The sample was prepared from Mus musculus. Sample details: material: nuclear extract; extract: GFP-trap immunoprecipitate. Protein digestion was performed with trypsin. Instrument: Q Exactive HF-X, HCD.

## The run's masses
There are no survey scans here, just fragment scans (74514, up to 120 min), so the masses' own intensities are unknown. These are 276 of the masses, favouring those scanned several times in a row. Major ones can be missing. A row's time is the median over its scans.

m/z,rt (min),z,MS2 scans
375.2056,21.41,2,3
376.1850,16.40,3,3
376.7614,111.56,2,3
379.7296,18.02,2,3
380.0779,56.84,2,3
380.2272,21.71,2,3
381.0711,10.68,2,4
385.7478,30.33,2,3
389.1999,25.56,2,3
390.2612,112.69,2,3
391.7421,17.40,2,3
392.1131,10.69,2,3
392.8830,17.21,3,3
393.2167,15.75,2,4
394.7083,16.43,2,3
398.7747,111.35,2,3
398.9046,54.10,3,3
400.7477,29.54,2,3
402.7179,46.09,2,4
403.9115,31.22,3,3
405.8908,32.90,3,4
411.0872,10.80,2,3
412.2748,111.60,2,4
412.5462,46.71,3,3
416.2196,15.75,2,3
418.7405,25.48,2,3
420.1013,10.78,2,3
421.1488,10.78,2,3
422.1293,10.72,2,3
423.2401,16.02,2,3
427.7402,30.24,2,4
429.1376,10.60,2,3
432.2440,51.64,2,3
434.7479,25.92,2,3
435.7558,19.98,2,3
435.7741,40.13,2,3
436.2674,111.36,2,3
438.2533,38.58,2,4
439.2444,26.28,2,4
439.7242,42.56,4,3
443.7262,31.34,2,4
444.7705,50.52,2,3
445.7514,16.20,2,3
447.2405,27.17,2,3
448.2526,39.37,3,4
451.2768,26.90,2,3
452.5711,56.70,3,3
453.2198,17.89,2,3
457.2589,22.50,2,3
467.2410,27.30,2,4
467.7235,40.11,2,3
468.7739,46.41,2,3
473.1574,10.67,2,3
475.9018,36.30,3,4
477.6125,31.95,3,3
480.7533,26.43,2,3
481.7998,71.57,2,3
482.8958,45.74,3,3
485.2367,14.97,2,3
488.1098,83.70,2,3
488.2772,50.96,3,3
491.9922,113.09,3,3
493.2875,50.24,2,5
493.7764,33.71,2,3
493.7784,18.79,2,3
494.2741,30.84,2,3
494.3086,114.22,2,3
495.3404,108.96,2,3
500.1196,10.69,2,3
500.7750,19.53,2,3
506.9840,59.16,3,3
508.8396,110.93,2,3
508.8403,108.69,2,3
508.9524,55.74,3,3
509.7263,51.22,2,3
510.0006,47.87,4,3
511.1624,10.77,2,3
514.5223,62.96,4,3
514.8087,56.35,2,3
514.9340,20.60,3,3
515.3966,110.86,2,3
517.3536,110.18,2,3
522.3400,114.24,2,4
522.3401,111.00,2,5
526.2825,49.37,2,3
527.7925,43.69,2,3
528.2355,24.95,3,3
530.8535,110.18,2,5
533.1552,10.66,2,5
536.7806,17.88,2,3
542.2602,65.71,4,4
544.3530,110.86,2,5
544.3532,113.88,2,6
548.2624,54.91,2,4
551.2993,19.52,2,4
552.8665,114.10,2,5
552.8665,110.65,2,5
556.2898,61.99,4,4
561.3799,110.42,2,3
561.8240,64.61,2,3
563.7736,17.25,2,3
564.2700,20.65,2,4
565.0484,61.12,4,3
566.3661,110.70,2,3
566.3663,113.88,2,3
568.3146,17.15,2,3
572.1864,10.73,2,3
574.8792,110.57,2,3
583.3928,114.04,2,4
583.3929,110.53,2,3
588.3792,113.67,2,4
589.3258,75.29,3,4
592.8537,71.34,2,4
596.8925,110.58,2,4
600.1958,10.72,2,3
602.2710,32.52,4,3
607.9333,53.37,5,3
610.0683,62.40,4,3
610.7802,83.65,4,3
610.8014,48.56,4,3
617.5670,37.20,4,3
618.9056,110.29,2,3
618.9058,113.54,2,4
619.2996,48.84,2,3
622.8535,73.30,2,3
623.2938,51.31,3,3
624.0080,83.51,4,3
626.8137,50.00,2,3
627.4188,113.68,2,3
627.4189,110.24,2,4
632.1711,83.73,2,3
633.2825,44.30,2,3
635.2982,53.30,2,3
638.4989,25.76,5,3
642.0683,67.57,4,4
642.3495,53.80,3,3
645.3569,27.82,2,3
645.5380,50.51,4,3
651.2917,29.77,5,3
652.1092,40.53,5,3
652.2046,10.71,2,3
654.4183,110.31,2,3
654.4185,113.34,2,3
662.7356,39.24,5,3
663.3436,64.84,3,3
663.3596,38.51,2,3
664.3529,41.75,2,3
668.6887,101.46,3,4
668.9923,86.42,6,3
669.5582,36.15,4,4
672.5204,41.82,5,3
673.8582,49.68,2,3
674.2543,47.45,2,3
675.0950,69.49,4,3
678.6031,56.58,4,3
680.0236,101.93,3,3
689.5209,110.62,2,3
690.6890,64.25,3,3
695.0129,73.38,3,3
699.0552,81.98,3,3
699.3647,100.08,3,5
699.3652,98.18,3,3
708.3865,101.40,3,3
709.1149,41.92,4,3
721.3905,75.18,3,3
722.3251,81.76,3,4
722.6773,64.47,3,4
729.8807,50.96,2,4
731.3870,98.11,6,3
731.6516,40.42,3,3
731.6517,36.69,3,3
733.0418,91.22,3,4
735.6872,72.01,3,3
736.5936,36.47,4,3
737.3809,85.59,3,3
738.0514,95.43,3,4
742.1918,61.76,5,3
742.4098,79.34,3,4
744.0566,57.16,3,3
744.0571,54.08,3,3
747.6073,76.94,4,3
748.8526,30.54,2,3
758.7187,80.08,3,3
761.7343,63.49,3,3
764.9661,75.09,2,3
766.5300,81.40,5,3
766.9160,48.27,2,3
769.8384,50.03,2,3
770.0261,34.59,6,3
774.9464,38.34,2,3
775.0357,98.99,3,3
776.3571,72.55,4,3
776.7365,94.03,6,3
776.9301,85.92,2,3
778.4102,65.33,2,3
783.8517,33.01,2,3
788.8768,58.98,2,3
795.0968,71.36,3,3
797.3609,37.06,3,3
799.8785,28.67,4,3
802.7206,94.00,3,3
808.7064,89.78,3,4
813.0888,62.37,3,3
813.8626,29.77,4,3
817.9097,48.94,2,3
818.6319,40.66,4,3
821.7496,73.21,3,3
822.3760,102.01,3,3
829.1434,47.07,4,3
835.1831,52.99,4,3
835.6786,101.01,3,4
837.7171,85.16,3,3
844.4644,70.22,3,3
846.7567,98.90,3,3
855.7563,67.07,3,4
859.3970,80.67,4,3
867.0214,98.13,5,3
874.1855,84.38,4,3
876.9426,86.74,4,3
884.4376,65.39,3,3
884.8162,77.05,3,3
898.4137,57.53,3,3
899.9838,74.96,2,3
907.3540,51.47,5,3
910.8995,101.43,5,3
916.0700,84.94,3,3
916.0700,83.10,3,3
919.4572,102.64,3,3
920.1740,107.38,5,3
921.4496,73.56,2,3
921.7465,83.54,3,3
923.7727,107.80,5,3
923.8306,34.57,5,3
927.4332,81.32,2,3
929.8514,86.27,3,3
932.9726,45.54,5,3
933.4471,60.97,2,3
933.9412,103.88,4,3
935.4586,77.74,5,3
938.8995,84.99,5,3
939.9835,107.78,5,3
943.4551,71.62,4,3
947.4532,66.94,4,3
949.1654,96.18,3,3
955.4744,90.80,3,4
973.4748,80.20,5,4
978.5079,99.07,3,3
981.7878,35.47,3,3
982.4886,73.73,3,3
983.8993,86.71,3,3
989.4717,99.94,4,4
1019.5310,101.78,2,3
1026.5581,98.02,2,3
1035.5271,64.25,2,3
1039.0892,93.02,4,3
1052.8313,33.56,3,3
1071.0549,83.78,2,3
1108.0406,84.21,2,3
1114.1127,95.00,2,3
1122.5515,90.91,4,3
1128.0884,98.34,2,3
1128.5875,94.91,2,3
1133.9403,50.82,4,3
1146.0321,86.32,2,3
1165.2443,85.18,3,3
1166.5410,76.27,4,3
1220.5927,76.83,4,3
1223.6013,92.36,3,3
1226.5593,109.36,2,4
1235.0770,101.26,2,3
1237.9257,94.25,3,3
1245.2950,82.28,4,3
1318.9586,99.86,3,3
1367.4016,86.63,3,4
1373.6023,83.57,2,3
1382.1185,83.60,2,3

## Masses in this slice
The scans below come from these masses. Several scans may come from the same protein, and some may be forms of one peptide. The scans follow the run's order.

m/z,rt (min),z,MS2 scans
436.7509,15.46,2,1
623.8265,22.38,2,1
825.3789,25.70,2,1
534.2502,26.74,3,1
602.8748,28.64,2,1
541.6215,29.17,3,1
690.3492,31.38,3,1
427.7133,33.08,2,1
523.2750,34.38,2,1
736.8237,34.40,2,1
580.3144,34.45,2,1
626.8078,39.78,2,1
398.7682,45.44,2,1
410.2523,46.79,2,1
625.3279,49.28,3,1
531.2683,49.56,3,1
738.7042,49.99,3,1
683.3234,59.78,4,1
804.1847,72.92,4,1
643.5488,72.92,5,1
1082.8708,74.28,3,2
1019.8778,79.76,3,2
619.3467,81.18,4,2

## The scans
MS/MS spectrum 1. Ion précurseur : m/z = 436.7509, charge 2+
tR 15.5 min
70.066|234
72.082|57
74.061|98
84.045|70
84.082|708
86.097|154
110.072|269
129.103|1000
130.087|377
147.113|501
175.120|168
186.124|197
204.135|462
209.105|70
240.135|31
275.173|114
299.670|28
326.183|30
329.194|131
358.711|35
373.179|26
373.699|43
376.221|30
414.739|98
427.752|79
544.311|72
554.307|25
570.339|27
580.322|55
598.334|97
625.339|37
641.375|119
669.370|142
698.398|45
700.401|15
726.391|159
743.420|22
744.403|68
Plausible peptides:
1) TARPATAGK: high
Source protein: Protein RCC2 (Rcc2, Q8BK67)
Assignments:
70.066 P immonium
74.061 a1
84.082 K-NH3 immonium
129.103 y1-H2O
130.087 y1-NH3
147.113 y1
186.124 y2-H2O
204.135 y2
275.173 y3
299.670 b6 2+
326.183 b7-H2O 2+
329.194 b3
376.221 y4
427.752 precursor-H2O 2+
544.311 y6
570.339 a6
580.322 b6-H2O
598.334 b6
641.375 a7
669.370 b7
698.398 a8
726.391 b8

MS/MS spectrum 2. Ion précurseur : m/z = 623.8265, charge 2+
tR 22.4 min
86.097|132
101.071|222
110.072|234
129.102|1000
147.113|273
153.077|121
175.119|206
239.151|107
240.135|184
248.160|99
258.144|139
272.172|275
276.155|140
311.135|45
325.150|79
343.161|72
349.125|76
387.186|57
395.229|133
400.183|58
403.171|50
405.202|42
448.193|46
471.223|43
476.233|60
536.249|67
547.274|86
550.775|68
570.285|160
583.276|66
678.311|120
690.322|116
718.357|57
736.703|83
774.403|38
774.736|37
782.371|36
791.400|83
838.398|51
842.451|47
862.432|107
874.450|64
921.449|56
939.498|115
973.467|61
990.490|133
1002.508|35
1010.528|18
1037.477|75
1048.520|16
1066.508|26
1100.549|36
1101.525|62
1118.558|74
Plausible peptides:
1) KQQAIMAAEEK: high
Source protein: Bromodomain adjacent to zinc finger domain protein 2B (Baz2b, A2AUY4)
Assignments:
86.097 L/I immonium
101.071 Q immonium
129.102 y1-H2O
147.113 y1
239.151 b2-H2O
240.135 b2-NH3
258.144 y2-H2O
276.155 y2
387.186 y3-H2O
405.202 y3
476.233 y4
547.274 y5
550.775 b10 2+
678.311 y6
791.400 y7
842.451 b8
862.432 y8
973.467 y9-NH3
990.490 y9
1100.549 b10
1101.525 y10-NH3
1118.558 y10

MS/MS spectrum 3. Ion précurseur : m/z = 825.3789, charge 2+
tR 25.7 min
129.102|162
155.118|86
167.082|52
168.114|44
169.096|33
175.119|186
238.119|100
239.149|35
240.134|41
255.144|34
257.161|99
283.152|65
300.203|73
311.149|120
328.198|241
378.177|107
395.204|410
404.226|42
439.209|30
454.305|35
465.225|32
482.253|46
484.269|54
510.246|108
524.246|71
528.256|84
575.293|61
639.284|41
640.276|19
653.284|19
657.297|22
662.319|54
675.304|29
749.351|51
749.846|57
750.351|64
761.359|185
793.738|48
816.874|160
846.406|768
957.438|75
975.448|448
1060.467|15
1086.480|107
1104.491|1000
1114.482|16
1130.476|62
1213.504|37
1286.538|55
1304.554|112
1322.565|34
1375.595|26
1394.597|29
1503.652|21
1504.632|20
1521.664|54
Plausible peptides:
1) KGAAW[+31.9898]EEPSSGNGTAR: fairly high
Source protein: Protein RCC2 (Rcc2, Q8BK67)
Assignments:
168.114 b2-H2O
169.096 b2-NH3
175.119 y1
239.149 b3-H2O
240.134 b3-NH3
257.161 b3
300.203 a4
328.198 b4
404.226 y4
528.256 b5-H2O
575.293 y6
657.297 b6-H2O
662.319 y7
675.304 b6
749.351 y8
816.874 precursor-NH3 2+
846.406 y9
957.438 y10-H2O
975.448 y10
1086.480 y11-H2O
1104.491 y11
1114.482 b11-H2O
1286.538 b13-NH3
1304.554 y12-H2O
1322.565 y12
1375.595 y13-H2O
1503.652 y15-H2O
1504.632 y15-NH3
1521.664 y15

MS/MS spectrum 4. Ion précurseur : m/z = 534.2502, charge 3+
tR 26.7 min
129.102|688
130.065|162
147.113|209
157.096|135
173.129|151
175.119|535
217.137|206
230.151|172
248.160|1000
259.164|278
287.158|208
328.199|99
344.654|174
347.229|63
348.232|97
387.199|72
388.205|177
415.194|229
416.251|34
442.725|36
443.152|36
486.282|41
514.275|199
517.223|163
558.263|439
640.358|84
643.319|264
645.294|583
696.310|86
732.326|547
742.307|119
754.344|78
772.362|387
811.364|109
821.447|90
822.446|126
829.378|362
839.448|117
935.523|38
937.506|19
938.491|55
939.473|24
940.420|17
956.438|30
Plausible peptides:
1) KGAAWEEPSSGN[-17.0265]GTAR: low
Source protein: Protein RCC2 (Rcc2, Q8BK67), if the peptide is right
Assignments:
175.119 y1
328.199 b4
387.199 y4-NH3
415.194 y9 2+
486.282 a5
514.275 b5
558.263 y6
643.319 b6
645.294 y7
732.326 y8
754.344 b7-H2O
772.362 b7
811.364 y9-H2O
829.378 y9
956.438 b9

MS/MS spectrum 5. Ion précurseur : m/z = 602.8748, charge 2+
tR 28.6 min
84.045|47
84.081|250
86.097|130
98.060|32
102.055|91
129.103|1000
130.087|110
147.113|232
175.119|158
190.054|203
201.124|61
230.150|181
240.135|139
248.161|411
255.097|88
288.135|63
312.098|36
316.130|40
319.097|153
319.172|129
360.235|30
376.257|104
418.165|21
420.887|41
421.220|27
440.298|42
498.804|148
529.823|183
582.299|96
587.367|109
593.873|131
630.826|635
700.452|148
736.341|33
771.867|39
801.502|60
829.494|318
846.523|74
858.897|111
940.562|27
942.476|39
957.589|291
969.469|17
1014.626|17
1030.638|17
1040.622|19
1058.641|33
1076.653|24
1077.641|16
Plausible peptides:
1) RVAIFIEKTK: high
Source protein: Protein RCC2 (Rcc2, Q8BK67)
Assignments:
84.045 E-H2O immonium
84.081 K-NH3 immonium
86.097 L/I immonium
102.055 E immonium
129.103 y1-H2O
130.087 y1-NH3
147.113 y1
230.150 y2-H2O
248.161 y2
376.257 y3
440.298 b4
529.823 b9 2+
587.367 b5
593.873 precursor-H2O 2+
700.452 b6
801.502 a7
829.494 b7
940.562 b8-NH3
957.589 b8
1030.638 y9-H2O
1040.622 b9-H2O
1058.641 b9

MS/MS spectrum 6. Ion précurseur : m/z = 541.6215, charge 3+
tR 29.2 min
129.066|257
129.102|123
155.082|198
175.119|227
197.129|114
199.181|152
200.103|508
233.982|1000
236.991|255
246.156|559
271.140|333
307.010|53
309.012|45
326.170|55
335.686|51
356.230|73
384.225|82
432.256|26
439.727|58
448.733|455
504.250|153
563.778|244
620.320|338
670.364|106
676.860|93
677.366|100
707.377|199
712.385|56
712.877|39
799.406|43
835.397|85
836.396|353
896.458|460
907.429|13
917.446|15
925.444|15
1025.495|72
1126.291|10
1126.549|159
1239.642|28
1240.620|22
Plausible peptides:
1) GAAAIITEPEHTKER: high
Source protein: Protein RCC2 (Rcc2, Q8BK67)
Assignments:
129.066 b2
175.119 y1
200.103 b3
271.140 b4
335.686 y5 2+
356.230 a5
384.225 b5
432.256 y3
439.727 y7-H2O 2+
448.733 y7 2+
504.250 y8-H2O 2+
563.778 y9 2+
620.320 y10 2+
670.364 y5
676.860 y11 2+
677.366 y11 2+ iso1
712.385 y12 2+
799.406 y6
896.458 y7
1025.495 y8
1126.549 y9
1239.642 y10

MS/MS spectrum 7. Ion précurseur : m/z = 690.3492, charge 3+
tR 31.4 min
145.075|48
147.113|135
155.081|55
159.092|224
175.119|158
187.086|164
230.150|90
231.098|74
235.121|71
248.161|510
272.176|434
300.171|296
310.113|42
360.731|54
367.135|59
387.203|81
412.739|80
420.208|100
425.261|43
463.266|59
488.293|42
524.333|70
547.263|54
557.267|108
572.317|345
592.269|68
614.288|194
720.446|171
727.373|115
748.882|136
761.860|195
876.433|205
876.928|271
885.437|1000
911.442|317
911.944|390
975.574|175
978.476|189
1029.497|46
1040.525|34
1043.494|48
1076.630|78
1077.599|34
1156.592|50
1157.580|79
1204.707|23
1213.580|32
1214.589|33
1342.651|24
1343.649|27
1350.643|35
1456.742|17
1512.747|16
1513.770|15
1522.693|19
Plausible peptides:
1) LWSWGRNEKGQLGHGDTK: high
Source protein: Protein RCC2 (Rcc2, Q8BK67)
Assignments:
147.113 y1
159.092 W immonium
230.150 y2-H2O
248.161 y2
272.176 a2
300.171 b2
310.113 internal HGD
367.135 internal GHGD
387.203 b3
420.208 y4
557.267 y5
614.288 y6
727.373 y7
748.882 y14 2+
876.433 y16-H2O 2+
876.928 y16-NH3 2+
885.437 y16 2+
911.442 b16 2+
911.944 b16 2+ iso1
978.476 y17 2+
1029.497 b8
1157.580 b9

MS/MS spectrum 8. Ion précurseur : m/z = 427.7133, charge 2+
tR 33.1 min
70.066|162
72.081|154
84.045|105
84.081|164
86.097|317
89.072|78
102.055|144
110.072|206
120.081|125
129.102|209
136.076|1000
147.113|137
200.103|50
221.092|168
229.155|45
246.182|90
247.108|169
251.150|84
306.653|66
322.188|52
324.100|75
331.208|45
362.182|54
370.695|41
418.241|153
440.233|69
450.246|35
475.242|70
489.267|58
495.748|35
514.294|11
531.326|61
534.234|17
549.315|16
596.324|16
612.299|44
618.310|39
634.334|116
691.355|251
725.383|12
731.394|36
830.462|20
Plausible peptides:
1) YGCLSGVR: high
Source protein: Protein RCC2 (Rcc2, Q8BK67)
Assignments:
72.081 V immonium
86.097 L/I immonium
136.076 Y immonium
221.092 b2
324.100 b3
331.208 y3
418.241 y4
514.294 y5-NH3
531.326 y5
634.334 y6
691.355 y7
Likely also present: AQIHVLEGGEVK (3+, m/z 427.24): y1 147.113, b2 200.103, y2 246.182, b4 450.246, y5 489.267, b5 549.315, y6 618.310, y7 731.394, y8 830.462

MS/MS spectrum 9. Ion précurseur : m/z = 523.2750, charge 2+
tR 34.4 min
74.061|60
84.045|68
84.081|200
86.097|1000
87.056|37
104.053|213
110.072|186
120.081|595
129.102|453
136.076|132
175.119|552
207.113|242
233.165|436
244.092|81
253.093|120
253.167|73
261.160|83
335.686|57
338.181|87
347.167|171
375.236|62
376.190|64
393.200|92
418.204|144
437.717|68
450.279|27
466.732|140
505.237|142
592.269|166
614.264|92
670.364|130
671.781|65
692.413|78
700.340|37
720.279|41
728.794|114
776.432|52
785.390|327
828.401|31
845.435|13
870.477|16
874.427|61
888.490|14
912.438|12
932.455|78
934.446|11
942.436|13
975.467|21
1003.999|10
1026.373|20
Plausible peptides:
1) LFDASHSLR: high
Source protein: Bromodomain adjacent to zinc finger domain protein 2B (Baz2b, A2AUY4)
Assignments:
86.097 L/I immonium
110.072 H immonium
120.081 F immonium
175.119 y1
233.165 a2
261.160 b2
335.686 y6 2+
338.181 internal HSL
375.236 y3
376.190 b3
393.200 y7 2+
466.732 y8 2+
670.364 y6
785.390 y7
932.455 y8

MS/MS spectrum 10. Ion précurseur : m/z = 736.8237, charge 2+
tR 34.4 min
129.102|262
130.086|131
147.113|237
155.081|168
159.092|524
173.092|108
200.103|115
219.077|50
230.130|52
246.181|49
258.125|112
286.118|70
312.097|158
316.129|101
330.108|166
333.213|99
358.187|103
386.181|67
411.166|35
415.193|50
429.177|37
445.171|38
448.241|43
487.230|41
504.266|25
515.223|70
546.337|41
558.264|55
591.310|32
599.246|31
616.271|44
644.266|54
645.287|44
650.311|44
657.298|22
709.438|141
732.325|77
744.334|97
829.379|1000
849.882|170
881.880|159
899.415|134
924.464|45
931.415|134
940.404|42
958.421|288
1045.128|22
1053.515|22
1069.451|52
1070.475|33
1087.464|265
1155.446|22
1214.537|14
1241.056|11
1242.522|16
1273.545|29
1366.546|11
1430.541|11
Plausible peptides:
1) GAAWEEPSSGN[-17.0265]GTAR: medium
Source protein: Protein RCC2 (Rcc2, Q8BK67), if the peptide is right
Assignments:
155.081 internal TA-H2O
159.092 W immonium
173.092 internal TA
200.103 b3
230.130 internal AW-CO
258.125 internal AW
316.129 internal WE
358.187 a4
386.181 b4
415.193 y9 2+
445.171 internal WEE
487.230 a5
515.223 b5
558.264 y6
616.271 a6
644.266 b6
645.287 y7
732.325 y8
829.379 y9
940.404 y10-H2O
958.421 y10
1069.451 y11-H2O
1087.464 y11
1273.545 y12

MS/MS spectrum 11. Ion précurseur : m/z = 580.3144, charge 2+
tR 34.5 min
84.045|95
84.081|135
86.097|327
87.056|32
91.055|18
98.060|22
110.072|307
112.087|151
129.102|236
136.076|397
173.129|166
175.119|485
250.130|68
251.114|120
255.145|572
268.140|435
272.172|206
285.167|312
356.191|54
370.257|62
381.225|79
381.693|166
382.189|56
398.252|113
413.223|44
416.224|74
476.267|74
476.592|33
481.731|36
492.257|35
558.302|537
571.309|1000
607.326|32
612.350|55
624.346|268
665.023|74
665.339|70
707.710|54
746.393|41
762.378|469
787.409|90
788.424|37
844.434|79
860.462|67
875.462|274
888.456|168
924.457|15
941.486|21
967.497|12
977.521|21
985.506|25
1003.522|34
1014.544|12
Plausible peptides:
1) QRLPEYTPR: high
Source protein: Protein RCC2 (Rcc2, Q8BK67)
Assignments:
84.045 E-H2O immonium
86.097 L/I immonium
112.087 R-NH3 immonium
136.076 Y immonium
175.119 y1
255.145 y2-NH3
268.140 b2-NH3
272.172 y2
285.167 b2
356.191 y3-NH3
370.257 a3
381.225 b3-NH3
381.693 y6 2+
398.252 b3
571.309 precursor-H2O 2+
607.326 b5-NH3
624.346 b5
762.378 y6
787.409 b6
860.462 a7
875.462 y7
888.456 b7
967.497 b8-H2O
985.506 b8
1014.544 y8-NH3

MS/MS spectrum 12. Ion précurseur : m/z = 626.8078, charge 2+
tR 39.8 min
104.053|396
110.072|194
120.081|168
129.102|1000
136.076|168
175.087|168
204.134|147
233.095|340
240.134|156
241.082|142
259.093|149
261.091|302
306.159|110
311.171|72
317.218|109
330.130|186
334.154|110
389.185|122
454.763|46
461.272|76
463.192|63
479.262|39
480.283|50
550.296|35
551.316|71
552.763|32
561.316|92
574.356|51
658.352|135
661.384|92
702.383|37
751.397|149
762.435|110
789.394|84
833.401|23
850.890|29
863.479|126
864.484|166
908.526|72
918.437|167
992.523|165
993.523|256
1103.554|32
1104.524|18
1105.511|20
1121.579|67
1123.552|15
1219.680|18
Plausible peptides:
1) MEETTSLNLSK: high
Source protein: Bromodomain adjacent to zinc finger domain protein 2B (Baz2b, A2AUY4)
Assignments:
104.053 M immonium
129.102 y1-H2O
233.095 a2
261.091 b2
461.272 y4
574.356 y5
661.384 y6
762.435 y7
863.479 y8
992.523 y9
1103.554 y10-H2O
1121.579 y10
Likely also present: MKEIAEAYLGK (2+, m/z 626.83): y2 204.134, y3 317.218, b3 389.185, y4 480.283, y5 551.316, y7 751.397, y8 864.484, y9 993.523

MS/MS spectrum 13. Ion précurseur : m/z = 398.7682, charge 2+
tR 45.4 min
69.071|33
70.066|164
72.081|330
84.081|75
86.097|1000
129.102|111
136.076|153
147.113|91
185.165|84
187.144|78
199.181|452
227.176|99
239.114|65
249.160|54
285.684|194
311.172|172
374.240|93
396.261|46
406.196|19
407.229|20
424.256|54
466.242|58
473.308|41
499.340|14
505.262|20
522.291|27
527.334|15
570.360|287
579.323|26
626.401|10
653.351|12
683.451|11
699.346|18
Plausible peptides:
1) ILPVNLK: low
2) LLPVNLK: low
Source protein: Bromodomain adjacent to zinc finger domain protein 2B (Baz2b, A2AUY4) (or a close relative)
Assignments (top candidate):
70.066 P immonium
72.081 V immonium
84.081 K-NH3 immonium
86.097 L/I immonium
129.102 y1-H2O
147.113 y1
199.181 a2
227.176 b2
285.684 y5 2+
311.172 internal PVN
374.240 y3
424.256 internal LPVN
473.308 y4
570.360 y5
683.451 y6

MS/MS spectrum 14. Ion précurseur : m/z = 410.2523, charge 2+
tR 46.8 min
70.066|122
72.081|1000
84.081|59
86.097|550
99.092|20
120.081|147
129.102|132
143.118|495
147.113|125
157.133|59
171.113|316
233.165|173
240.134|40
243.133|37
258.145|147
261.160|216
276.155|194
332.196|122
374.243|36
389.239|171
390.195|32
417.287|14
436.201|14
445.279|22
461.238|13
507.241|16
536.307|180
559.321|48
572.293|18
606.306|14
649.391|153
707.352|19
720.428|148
Plausible peptides:
1) VAIFIEK: high
Source protein: Protein RCC2 (Rcc2, Q8BK67)
Assignments:
72.081 V immonium
84.081 K-NH3 immonium
86.097 L/I immonium
120.081 F immonium
129.102 y1-H2O
143.118 a2
147.113 y1
171.113 b2
233.165 internal IF-CO
243.133 internal IE
258.145 y2-H2O
261.160 internal IF
276.155 y2
332.196 internal AIF
374.243 internal IFI
389.239 y3
445.279 internal AIFI
536.307 y4
649.391 y5
720.428 y6

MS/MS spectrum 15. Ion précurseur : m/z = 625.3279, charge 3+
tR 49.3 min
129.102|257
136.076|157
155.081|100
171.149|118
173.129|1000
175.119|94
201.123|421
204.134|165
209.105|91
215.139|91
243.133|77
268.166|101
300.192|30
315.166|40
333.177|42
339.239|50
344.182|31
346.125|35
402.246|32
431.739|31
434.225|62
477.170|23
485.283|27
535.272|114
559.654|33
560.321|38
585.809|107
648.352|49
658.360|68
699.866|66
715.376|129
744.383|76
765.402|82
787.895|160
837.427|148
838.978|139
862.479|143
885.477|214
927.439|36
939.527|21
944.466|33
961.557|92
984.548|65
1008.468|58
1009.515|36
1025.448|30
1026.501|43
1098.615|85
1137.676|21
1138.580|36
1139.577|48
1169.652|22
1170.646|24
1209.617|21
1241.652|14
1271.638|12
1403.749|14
Plausible peptides:
1) TVVSGSCAAHSLLITTEGK: high
Source protein: Protein RCC2 (Rcc2, Q8BK67)
Assignments:
129.102 y1-H2O
173.129 a2
201.123 b2
204.134 y2
209.105 y4-NH3 2+
215.139 internal IT
300.192 b3
315.166 y3-H2O
333.177 y3
434.225 y4
535.272 y5
648.352 y6
744.383 y15 2+
787.895 y16 2+
837.427 y17 2+
961.557 y9
1098.615 y10
1169.652 y11
1170.646 y11 iso1

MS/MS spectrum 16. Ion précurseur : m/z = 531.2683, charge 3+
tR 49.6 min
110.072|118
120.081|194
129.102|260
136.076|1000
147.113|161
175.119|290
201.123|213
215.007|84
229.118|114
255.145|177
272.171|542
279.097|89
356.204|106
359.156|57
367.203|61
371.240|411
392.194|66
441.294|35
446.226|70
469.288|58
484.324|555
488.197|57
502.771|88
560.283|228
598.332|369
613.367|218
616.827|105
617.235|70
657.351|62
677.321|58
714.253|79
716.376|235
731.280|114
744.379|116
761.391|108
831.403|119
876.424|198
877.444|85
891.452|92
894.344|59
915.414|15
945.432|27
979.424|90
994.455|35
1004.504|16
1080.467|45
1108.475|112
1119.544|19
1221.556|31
Plausible peptides:
1) AQRIEYDCELVPR: high
Source protein: Protein RCC2 (Rcc2, Q8BK67)
Assignments:
136.076 Y immonium
175.119 y1
255.145 y2-NH3
272.171 y2
279.097 internal YD
356.204 b3
371.240 y3
441.294 a4
469.288 b4
484.324 y4
598.332 b5
613.367 y5
716.376 y6
761.391 b6
831.403 y7
876.424 b7
979.424 b8
1108.475 b9
1221.556 b10
Likely also present: KDDEENYLDLFSHKNMK (4+, m/z 532.25): y1 147.113, b3 359.156, y3 392.194, b4 488.197, y5 657.351, b6 731.280, y6 744.379, y7 891.452, b7 894.344

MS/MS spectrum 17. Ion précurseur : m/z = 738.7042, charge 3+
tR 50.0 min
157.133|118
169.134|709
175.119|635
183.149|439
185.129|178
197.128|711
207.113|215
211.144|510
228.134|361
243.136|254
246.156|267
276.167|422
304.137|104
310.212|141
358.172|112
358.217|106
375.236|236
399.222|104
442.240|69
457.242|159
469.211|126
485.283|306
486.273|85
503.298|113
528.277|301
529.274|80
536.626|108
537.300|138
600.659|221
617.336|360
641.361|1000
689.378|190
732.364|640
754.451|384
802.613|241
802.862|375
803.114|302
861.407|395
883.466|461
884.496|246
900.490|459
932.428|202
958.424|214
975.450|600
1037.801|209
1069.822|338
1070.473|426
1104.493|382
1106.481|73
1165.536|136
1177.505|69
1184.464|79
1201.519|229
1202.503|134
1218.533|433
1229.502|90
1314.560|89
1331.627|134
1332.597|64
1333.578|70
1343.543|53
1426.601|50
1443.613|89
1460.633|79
Plausible peptides:
1) NKDVAIIELNENEDNQVTR: high
Source protein: Bromodomain adjacent to zinc finger domain protein 2B (Baz2b, A2AUY4)
Assignments:
157.133 internal AI-CO
175.119 y1
185.129 internal AI
228.134 internal LN
243.136 internal IE
276.167 y2
358.172 b3
375.236 y3
399.222 internal DVAI
457.242 b4
485.283 y4-H2O
486.273 y4-NH3
503.298 y4
528.277 b5
617.336 y5
641.361 b6
732.364 y6
754.451 b7
861.407 y7
958.424 y8-NH3
975.450 y8
1104.493 y9
1201.519 y10-NH3
1218.533 y10
1331.627 y11

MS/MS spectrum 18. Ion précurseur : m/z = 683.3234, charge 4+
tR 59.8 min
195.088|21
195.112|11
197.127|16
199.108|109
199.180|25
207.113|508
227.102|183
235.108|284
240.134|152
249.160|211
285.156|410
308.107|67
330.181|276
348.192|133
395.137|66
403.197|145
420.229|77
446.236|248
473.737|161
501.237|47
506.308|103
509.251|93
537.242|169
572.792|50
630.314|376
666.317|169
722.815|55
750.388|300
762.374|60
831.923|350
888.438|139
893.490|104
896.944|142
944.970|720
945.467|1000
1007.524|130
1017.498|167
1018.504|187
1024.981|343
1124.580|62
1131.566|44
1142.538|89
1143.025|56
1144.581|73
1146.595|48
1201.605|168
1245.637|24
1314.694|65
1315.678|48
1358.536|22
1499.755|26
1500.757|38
Plausible peptides:
1) GNLYSFGCPEYGQLGHNSDGKFIAR: fairly high
Source protein: Protein RCC2 (Rcc2, Q8BK67)
Assignments:
285.156 b3
308.107 internal FGC
395.137 internal SFGC
506.308 y4
572.792 y10 2+
630.314 y17 3+
750.388 y14 2+
831.923 y15 2+
893.490 y8
944.970 y17 2+
945.467 y17 2+ iso1
1007.524 y9
1024.981 y19 2+
1144.581 y10
1201.605 y11
1314.694 y12
1499.755 y14
1500.757 y14 iso1

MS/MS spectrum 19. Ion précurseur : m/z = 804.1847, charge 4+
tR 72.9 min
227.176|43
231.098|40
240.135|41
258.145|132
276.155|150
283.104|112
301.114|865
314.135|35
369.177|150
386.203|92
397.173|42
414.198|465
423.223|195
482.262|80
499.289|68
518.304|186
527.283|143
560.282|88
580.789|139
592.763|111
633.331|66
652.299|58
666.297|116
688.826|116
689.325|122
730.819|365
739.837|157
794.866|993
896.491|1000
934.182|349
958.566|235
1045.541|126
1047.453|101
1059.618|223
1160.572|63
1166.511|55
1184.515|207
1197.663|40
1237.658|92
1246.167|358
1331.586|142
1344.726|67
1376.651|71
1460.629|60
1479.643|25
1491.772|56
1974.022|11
Plausible peptides:
1) DGQILPVPNVVVRDVACGANHTLVLDSQKR: fairly high
Source protein: Protein RCC2 (Rcc2, Q8BK67)
Assignments:
227.176 internal IL
283.104 b3-H2O
301.114 b3
386.203 a4
397.173 b4-NH3
414.198 b4
499.289 a5
518.304 y4
527.283 b5
633.331 y5
896.491 y25 3+
934.182 y26 3+
958.566 y8
1059.618 y9
1237.658 y23-NH3 2+
1246.167 y23 2+

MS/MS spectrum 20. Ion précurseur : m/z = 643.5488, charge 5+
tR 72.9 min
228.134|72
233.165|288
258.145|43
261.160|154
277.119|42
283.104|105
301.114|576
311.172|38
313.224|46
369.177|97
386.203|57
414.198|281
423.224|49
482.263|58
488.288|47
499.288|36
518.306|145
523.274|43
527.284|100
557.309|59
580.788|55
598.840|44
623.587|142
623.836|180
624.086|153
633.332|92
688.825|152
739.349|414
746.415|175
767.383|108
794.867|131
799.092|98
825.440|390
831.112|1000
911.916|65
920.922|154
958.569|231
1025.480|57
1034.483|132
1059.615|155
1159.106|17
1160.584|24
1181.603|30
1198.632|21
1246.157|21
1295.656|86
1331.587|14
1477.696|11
The same neutral mass as scan 19, in a different charge state and at about the same time. The peaks in common include that scan's b3, b4, b5, y4, y5, y8, y9 and y23 2+.
Plausible peptides:
1) DGQILPVPNVVVRDVACGANHTLVLDSQKR: fairly high
Source protein: Protein RCC2 (Rcc2, Q8BK67)
Assignments:
283.104 b3-H2O
301.114 b3
311.172 internal VPN
386.203 a4
414.198 b4
499.288 a5
518.306 y4
527.284 b5
598.840 y10 2+
633.332 y5
746.415 y6
831.112 y23 3+
958.569 y8
1059.615 y9
1246.157 y23 2+

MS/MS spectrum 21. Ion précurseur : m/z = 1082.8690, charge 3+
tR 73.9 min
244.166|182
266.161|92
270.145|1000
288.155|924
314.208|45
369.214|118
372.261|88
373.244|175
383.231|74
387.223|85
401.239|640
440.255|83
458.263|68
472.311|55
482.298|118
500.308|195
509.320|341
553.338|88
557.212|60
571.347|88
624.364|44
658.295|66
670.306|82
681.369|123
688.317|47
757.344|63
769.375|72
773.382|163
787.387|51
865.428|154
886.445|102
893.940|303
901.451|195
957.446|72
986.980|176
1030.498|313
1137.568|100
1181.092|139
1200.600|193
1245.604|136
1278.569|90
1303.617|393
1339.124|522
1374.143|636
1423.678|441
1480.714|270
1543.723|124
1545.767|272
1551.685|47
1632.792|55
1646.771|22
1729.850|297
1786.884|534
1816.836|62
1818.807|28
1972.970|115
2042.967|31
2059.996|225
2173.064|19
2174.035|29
Plausible peptides:
1) SSIIVAADESTISWGPSPTFGELGYGDHKPK: high
Source protein: Protein RCC2 (Rcc2, Q8BK67)
Assignments:
244.166 y2
266.161 internal HK
270.145 b3-H2O
288.155 b3
314.208 internal SII
372.261 y3
373.244 a4
383.231 b4-H2O
401.239 b4
472.311 a5
482.298 b5-H2O
500.308 b5
509.320 y4
553.338 b6-H2O
571.347 b6
624.364 b7-H2O
681.369 y6
773.382 y14 2+
865.428 y16 2+
886.445 b9
893.940 y17 2+
901.451 y8
986.980 y18 2+
1030.498 y19 2+
1137.568 y21 2+
1181.092 y22 2+
1200.600 y11
1245.604 y23 2+
1374.143 y26 2+
1423.678 y27 2+
1545.767 y14
1632.792 y15
1729.850 y16
1786.884 y17
1972.970 y18
2042.967 y19-NH3
2059.996 y19
2173.064 y20

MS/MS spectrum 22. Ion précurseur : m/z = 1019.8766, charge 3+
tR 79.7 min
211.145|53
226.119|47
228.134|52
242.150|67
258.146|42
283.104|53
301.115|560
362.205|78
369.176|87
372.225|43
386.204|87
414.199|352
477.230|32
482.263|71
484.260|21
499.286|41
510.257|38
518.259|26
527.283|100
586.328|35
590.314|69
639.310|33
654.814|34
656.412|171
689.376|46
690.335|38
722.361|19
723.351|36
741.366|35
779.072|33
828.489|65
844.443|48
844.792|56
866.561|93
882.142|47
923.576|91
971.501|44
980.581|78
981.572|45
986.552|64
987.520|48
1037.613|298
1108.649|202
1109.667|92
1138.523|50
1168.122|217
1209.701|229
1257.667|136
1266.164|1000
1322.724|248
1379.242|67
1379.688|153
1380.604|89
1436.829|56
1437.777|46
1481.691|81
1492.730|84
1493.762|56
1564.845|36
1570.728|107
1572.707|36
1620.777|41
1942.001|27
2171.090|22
Compared with scan 20, the neutral mass is about 156.10 Da lighter. Shared peaks include scan 20's b3, b4 and b5. Moved by the same mass, divided by the ion's charge: that scan's y4 to 362.205 (y3 here), y5 to 477.230 (y4 here), y6 to 590.314 (y5 here), y23 2+ to 1168.122 (y22 2+ here).
Plausible peptides:
1) DGQILPVPNVVVRDVACGANHTLVLDSQK: fairly high
Source protein: Protein RCC2 (Rcc2, Q8BK67)
Assignments:
211.145 internal LP
242.150 internal QI
258.146 y2-NH3
283.104 b3-H2O
301.115 b3
362.205 y3
386.204 a4
414.199 b4
477.230 y4
499.286 a5
510.257 b5-NH3
527.283 b5
590.314 y5
689.376 y6
1168.122 y22 2+
1257.667 y24-NH3 2+
1266.164 y24 2+
1322.724 y25 2+
1379.242 y26 2+

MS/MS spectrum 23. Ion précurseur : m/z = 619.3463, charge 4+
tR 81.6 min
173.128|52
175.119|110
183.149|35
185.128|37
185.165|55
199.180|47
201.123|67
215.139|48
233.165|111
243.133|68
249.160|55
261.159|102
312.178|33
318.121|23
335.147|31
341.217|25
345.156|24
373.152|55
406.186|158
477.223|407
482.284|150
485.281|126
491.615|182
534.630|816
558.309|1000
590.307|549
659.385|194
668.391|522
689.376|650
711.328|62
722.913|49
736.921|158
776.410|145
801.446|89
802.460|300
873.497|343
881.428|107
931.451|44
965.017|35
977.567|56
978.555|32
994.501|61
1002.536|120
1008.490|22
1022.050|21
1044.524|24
Plausible peptides:
1) RVEAPRLIEALSHEAIVLAACGR: fairly high
Source protein: Protein RCC2 (Rcc2, Q8BK67)
Assignments:
173.128 internal LS-CO
175.119 y1
185.128 internal AL
201.123 internal LS
215.139 internal IE-CO
243.133 internal IE
318.121 y3-NH3
335.147 y3
406.186 y4
477.223 y5
491.615 b13 3+
534.630 b14 3+
558.309 b15 3+
590.307 y6
659.385 b12-H2O 2+
668.391 b12 2+
689.376 y7
736.921 b13 2+
801.446 b14 2+
802.460 y8
873.497 y9
1002.536 y10

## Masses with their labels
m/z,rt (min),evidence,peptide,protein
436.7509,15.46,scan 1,TARPATAGK,Rcc2
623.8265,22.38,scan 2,KQQAIMAAEEK,Baz2b
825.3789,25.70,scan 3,KGAAW[+31.9898]EEPSSGNGTAR,Rcc2
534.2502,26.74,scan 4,KGAAWEEPSSGN[-17.0265]GTAR (uncertain),"Rcc2, if the peptide is right"
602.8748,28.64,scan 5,RVAIFIEKTK,Rcc2
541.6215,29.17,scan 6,GAAAIITEPEHTKER,Rcc2
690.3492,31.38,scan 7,LWSWGRNEKGQLGHGDTK,Rcc2
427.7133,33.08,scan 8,YGCLSGVR,Rcc2
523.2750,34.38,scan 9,LFDASHSLR,Baz2b
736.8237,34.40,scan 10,GAAWEEPSSGN[-17.0265]GTAR (uncertain),"Rcc2, if the peptide is right"
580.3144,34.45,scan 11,QRLPEYTPR,Rcc2
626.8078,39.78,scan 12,MEETTSLNLSK,Baz2b
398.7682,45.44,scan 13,ILPVNLK (I or L uncertain),Baz2b (or a close relative)
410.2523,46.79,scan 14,VAIFIEK,Rcc2
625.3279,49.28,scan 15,TVVSGSCAAHSLLITTEGK,Rcc2
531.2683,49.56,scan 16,AQRIEYDCELVPR,Rcc2
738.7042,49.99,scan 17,NKDVAIIELNENEDNQVTR,Baz2b
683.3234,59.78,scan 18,GNLYSFGCPEYGQLGHNSDGKFIAR,Rcc2
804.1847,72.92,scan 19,DGQILPVPNVVVRDVACGANHTLVLDSQKR,Rcc2
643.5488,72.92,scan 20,DGQILPVPNVVVRDVACGANHTLVLDSQKR,Rcc2
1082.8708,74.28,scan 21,SSIIVAADESTISWGPSPTFGELGYGDHKPK,Rcc2
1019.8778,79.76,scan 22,DGQILPVPNVVVRDVACGANHTLVLDSQK,Rcc2
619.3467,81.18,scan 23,RVEAPRLIEALSHEAIVLAACGR,Rcc2

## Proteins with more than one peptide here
- Scans 1, 3, 5, 6, 7, 8, 11, 14, 15, 16, 18, 19, 20, 21, 22 and 23: 15 peptides of Protein RCC2 (Rcc2, Q8BK67). These scans cover residues 5-20, 67-75, 78-92, 140-147, 150-209, 271-348, 438-468 and 510-518 of its 520 residues. Scans 4 and 10 may belong here too.
- Scans 2, 9, 12, 13 and 17: 5 peptides of Bromodomain adjacent to zinc finger domain protein 2B (Baz2b, A2AUY4). These scans cover residues 838-848, 1282-1290, 1682-1700, 1993-2003 and 2041-2047 of its 2123 residues. 1 of the peptides could also come from a close relative.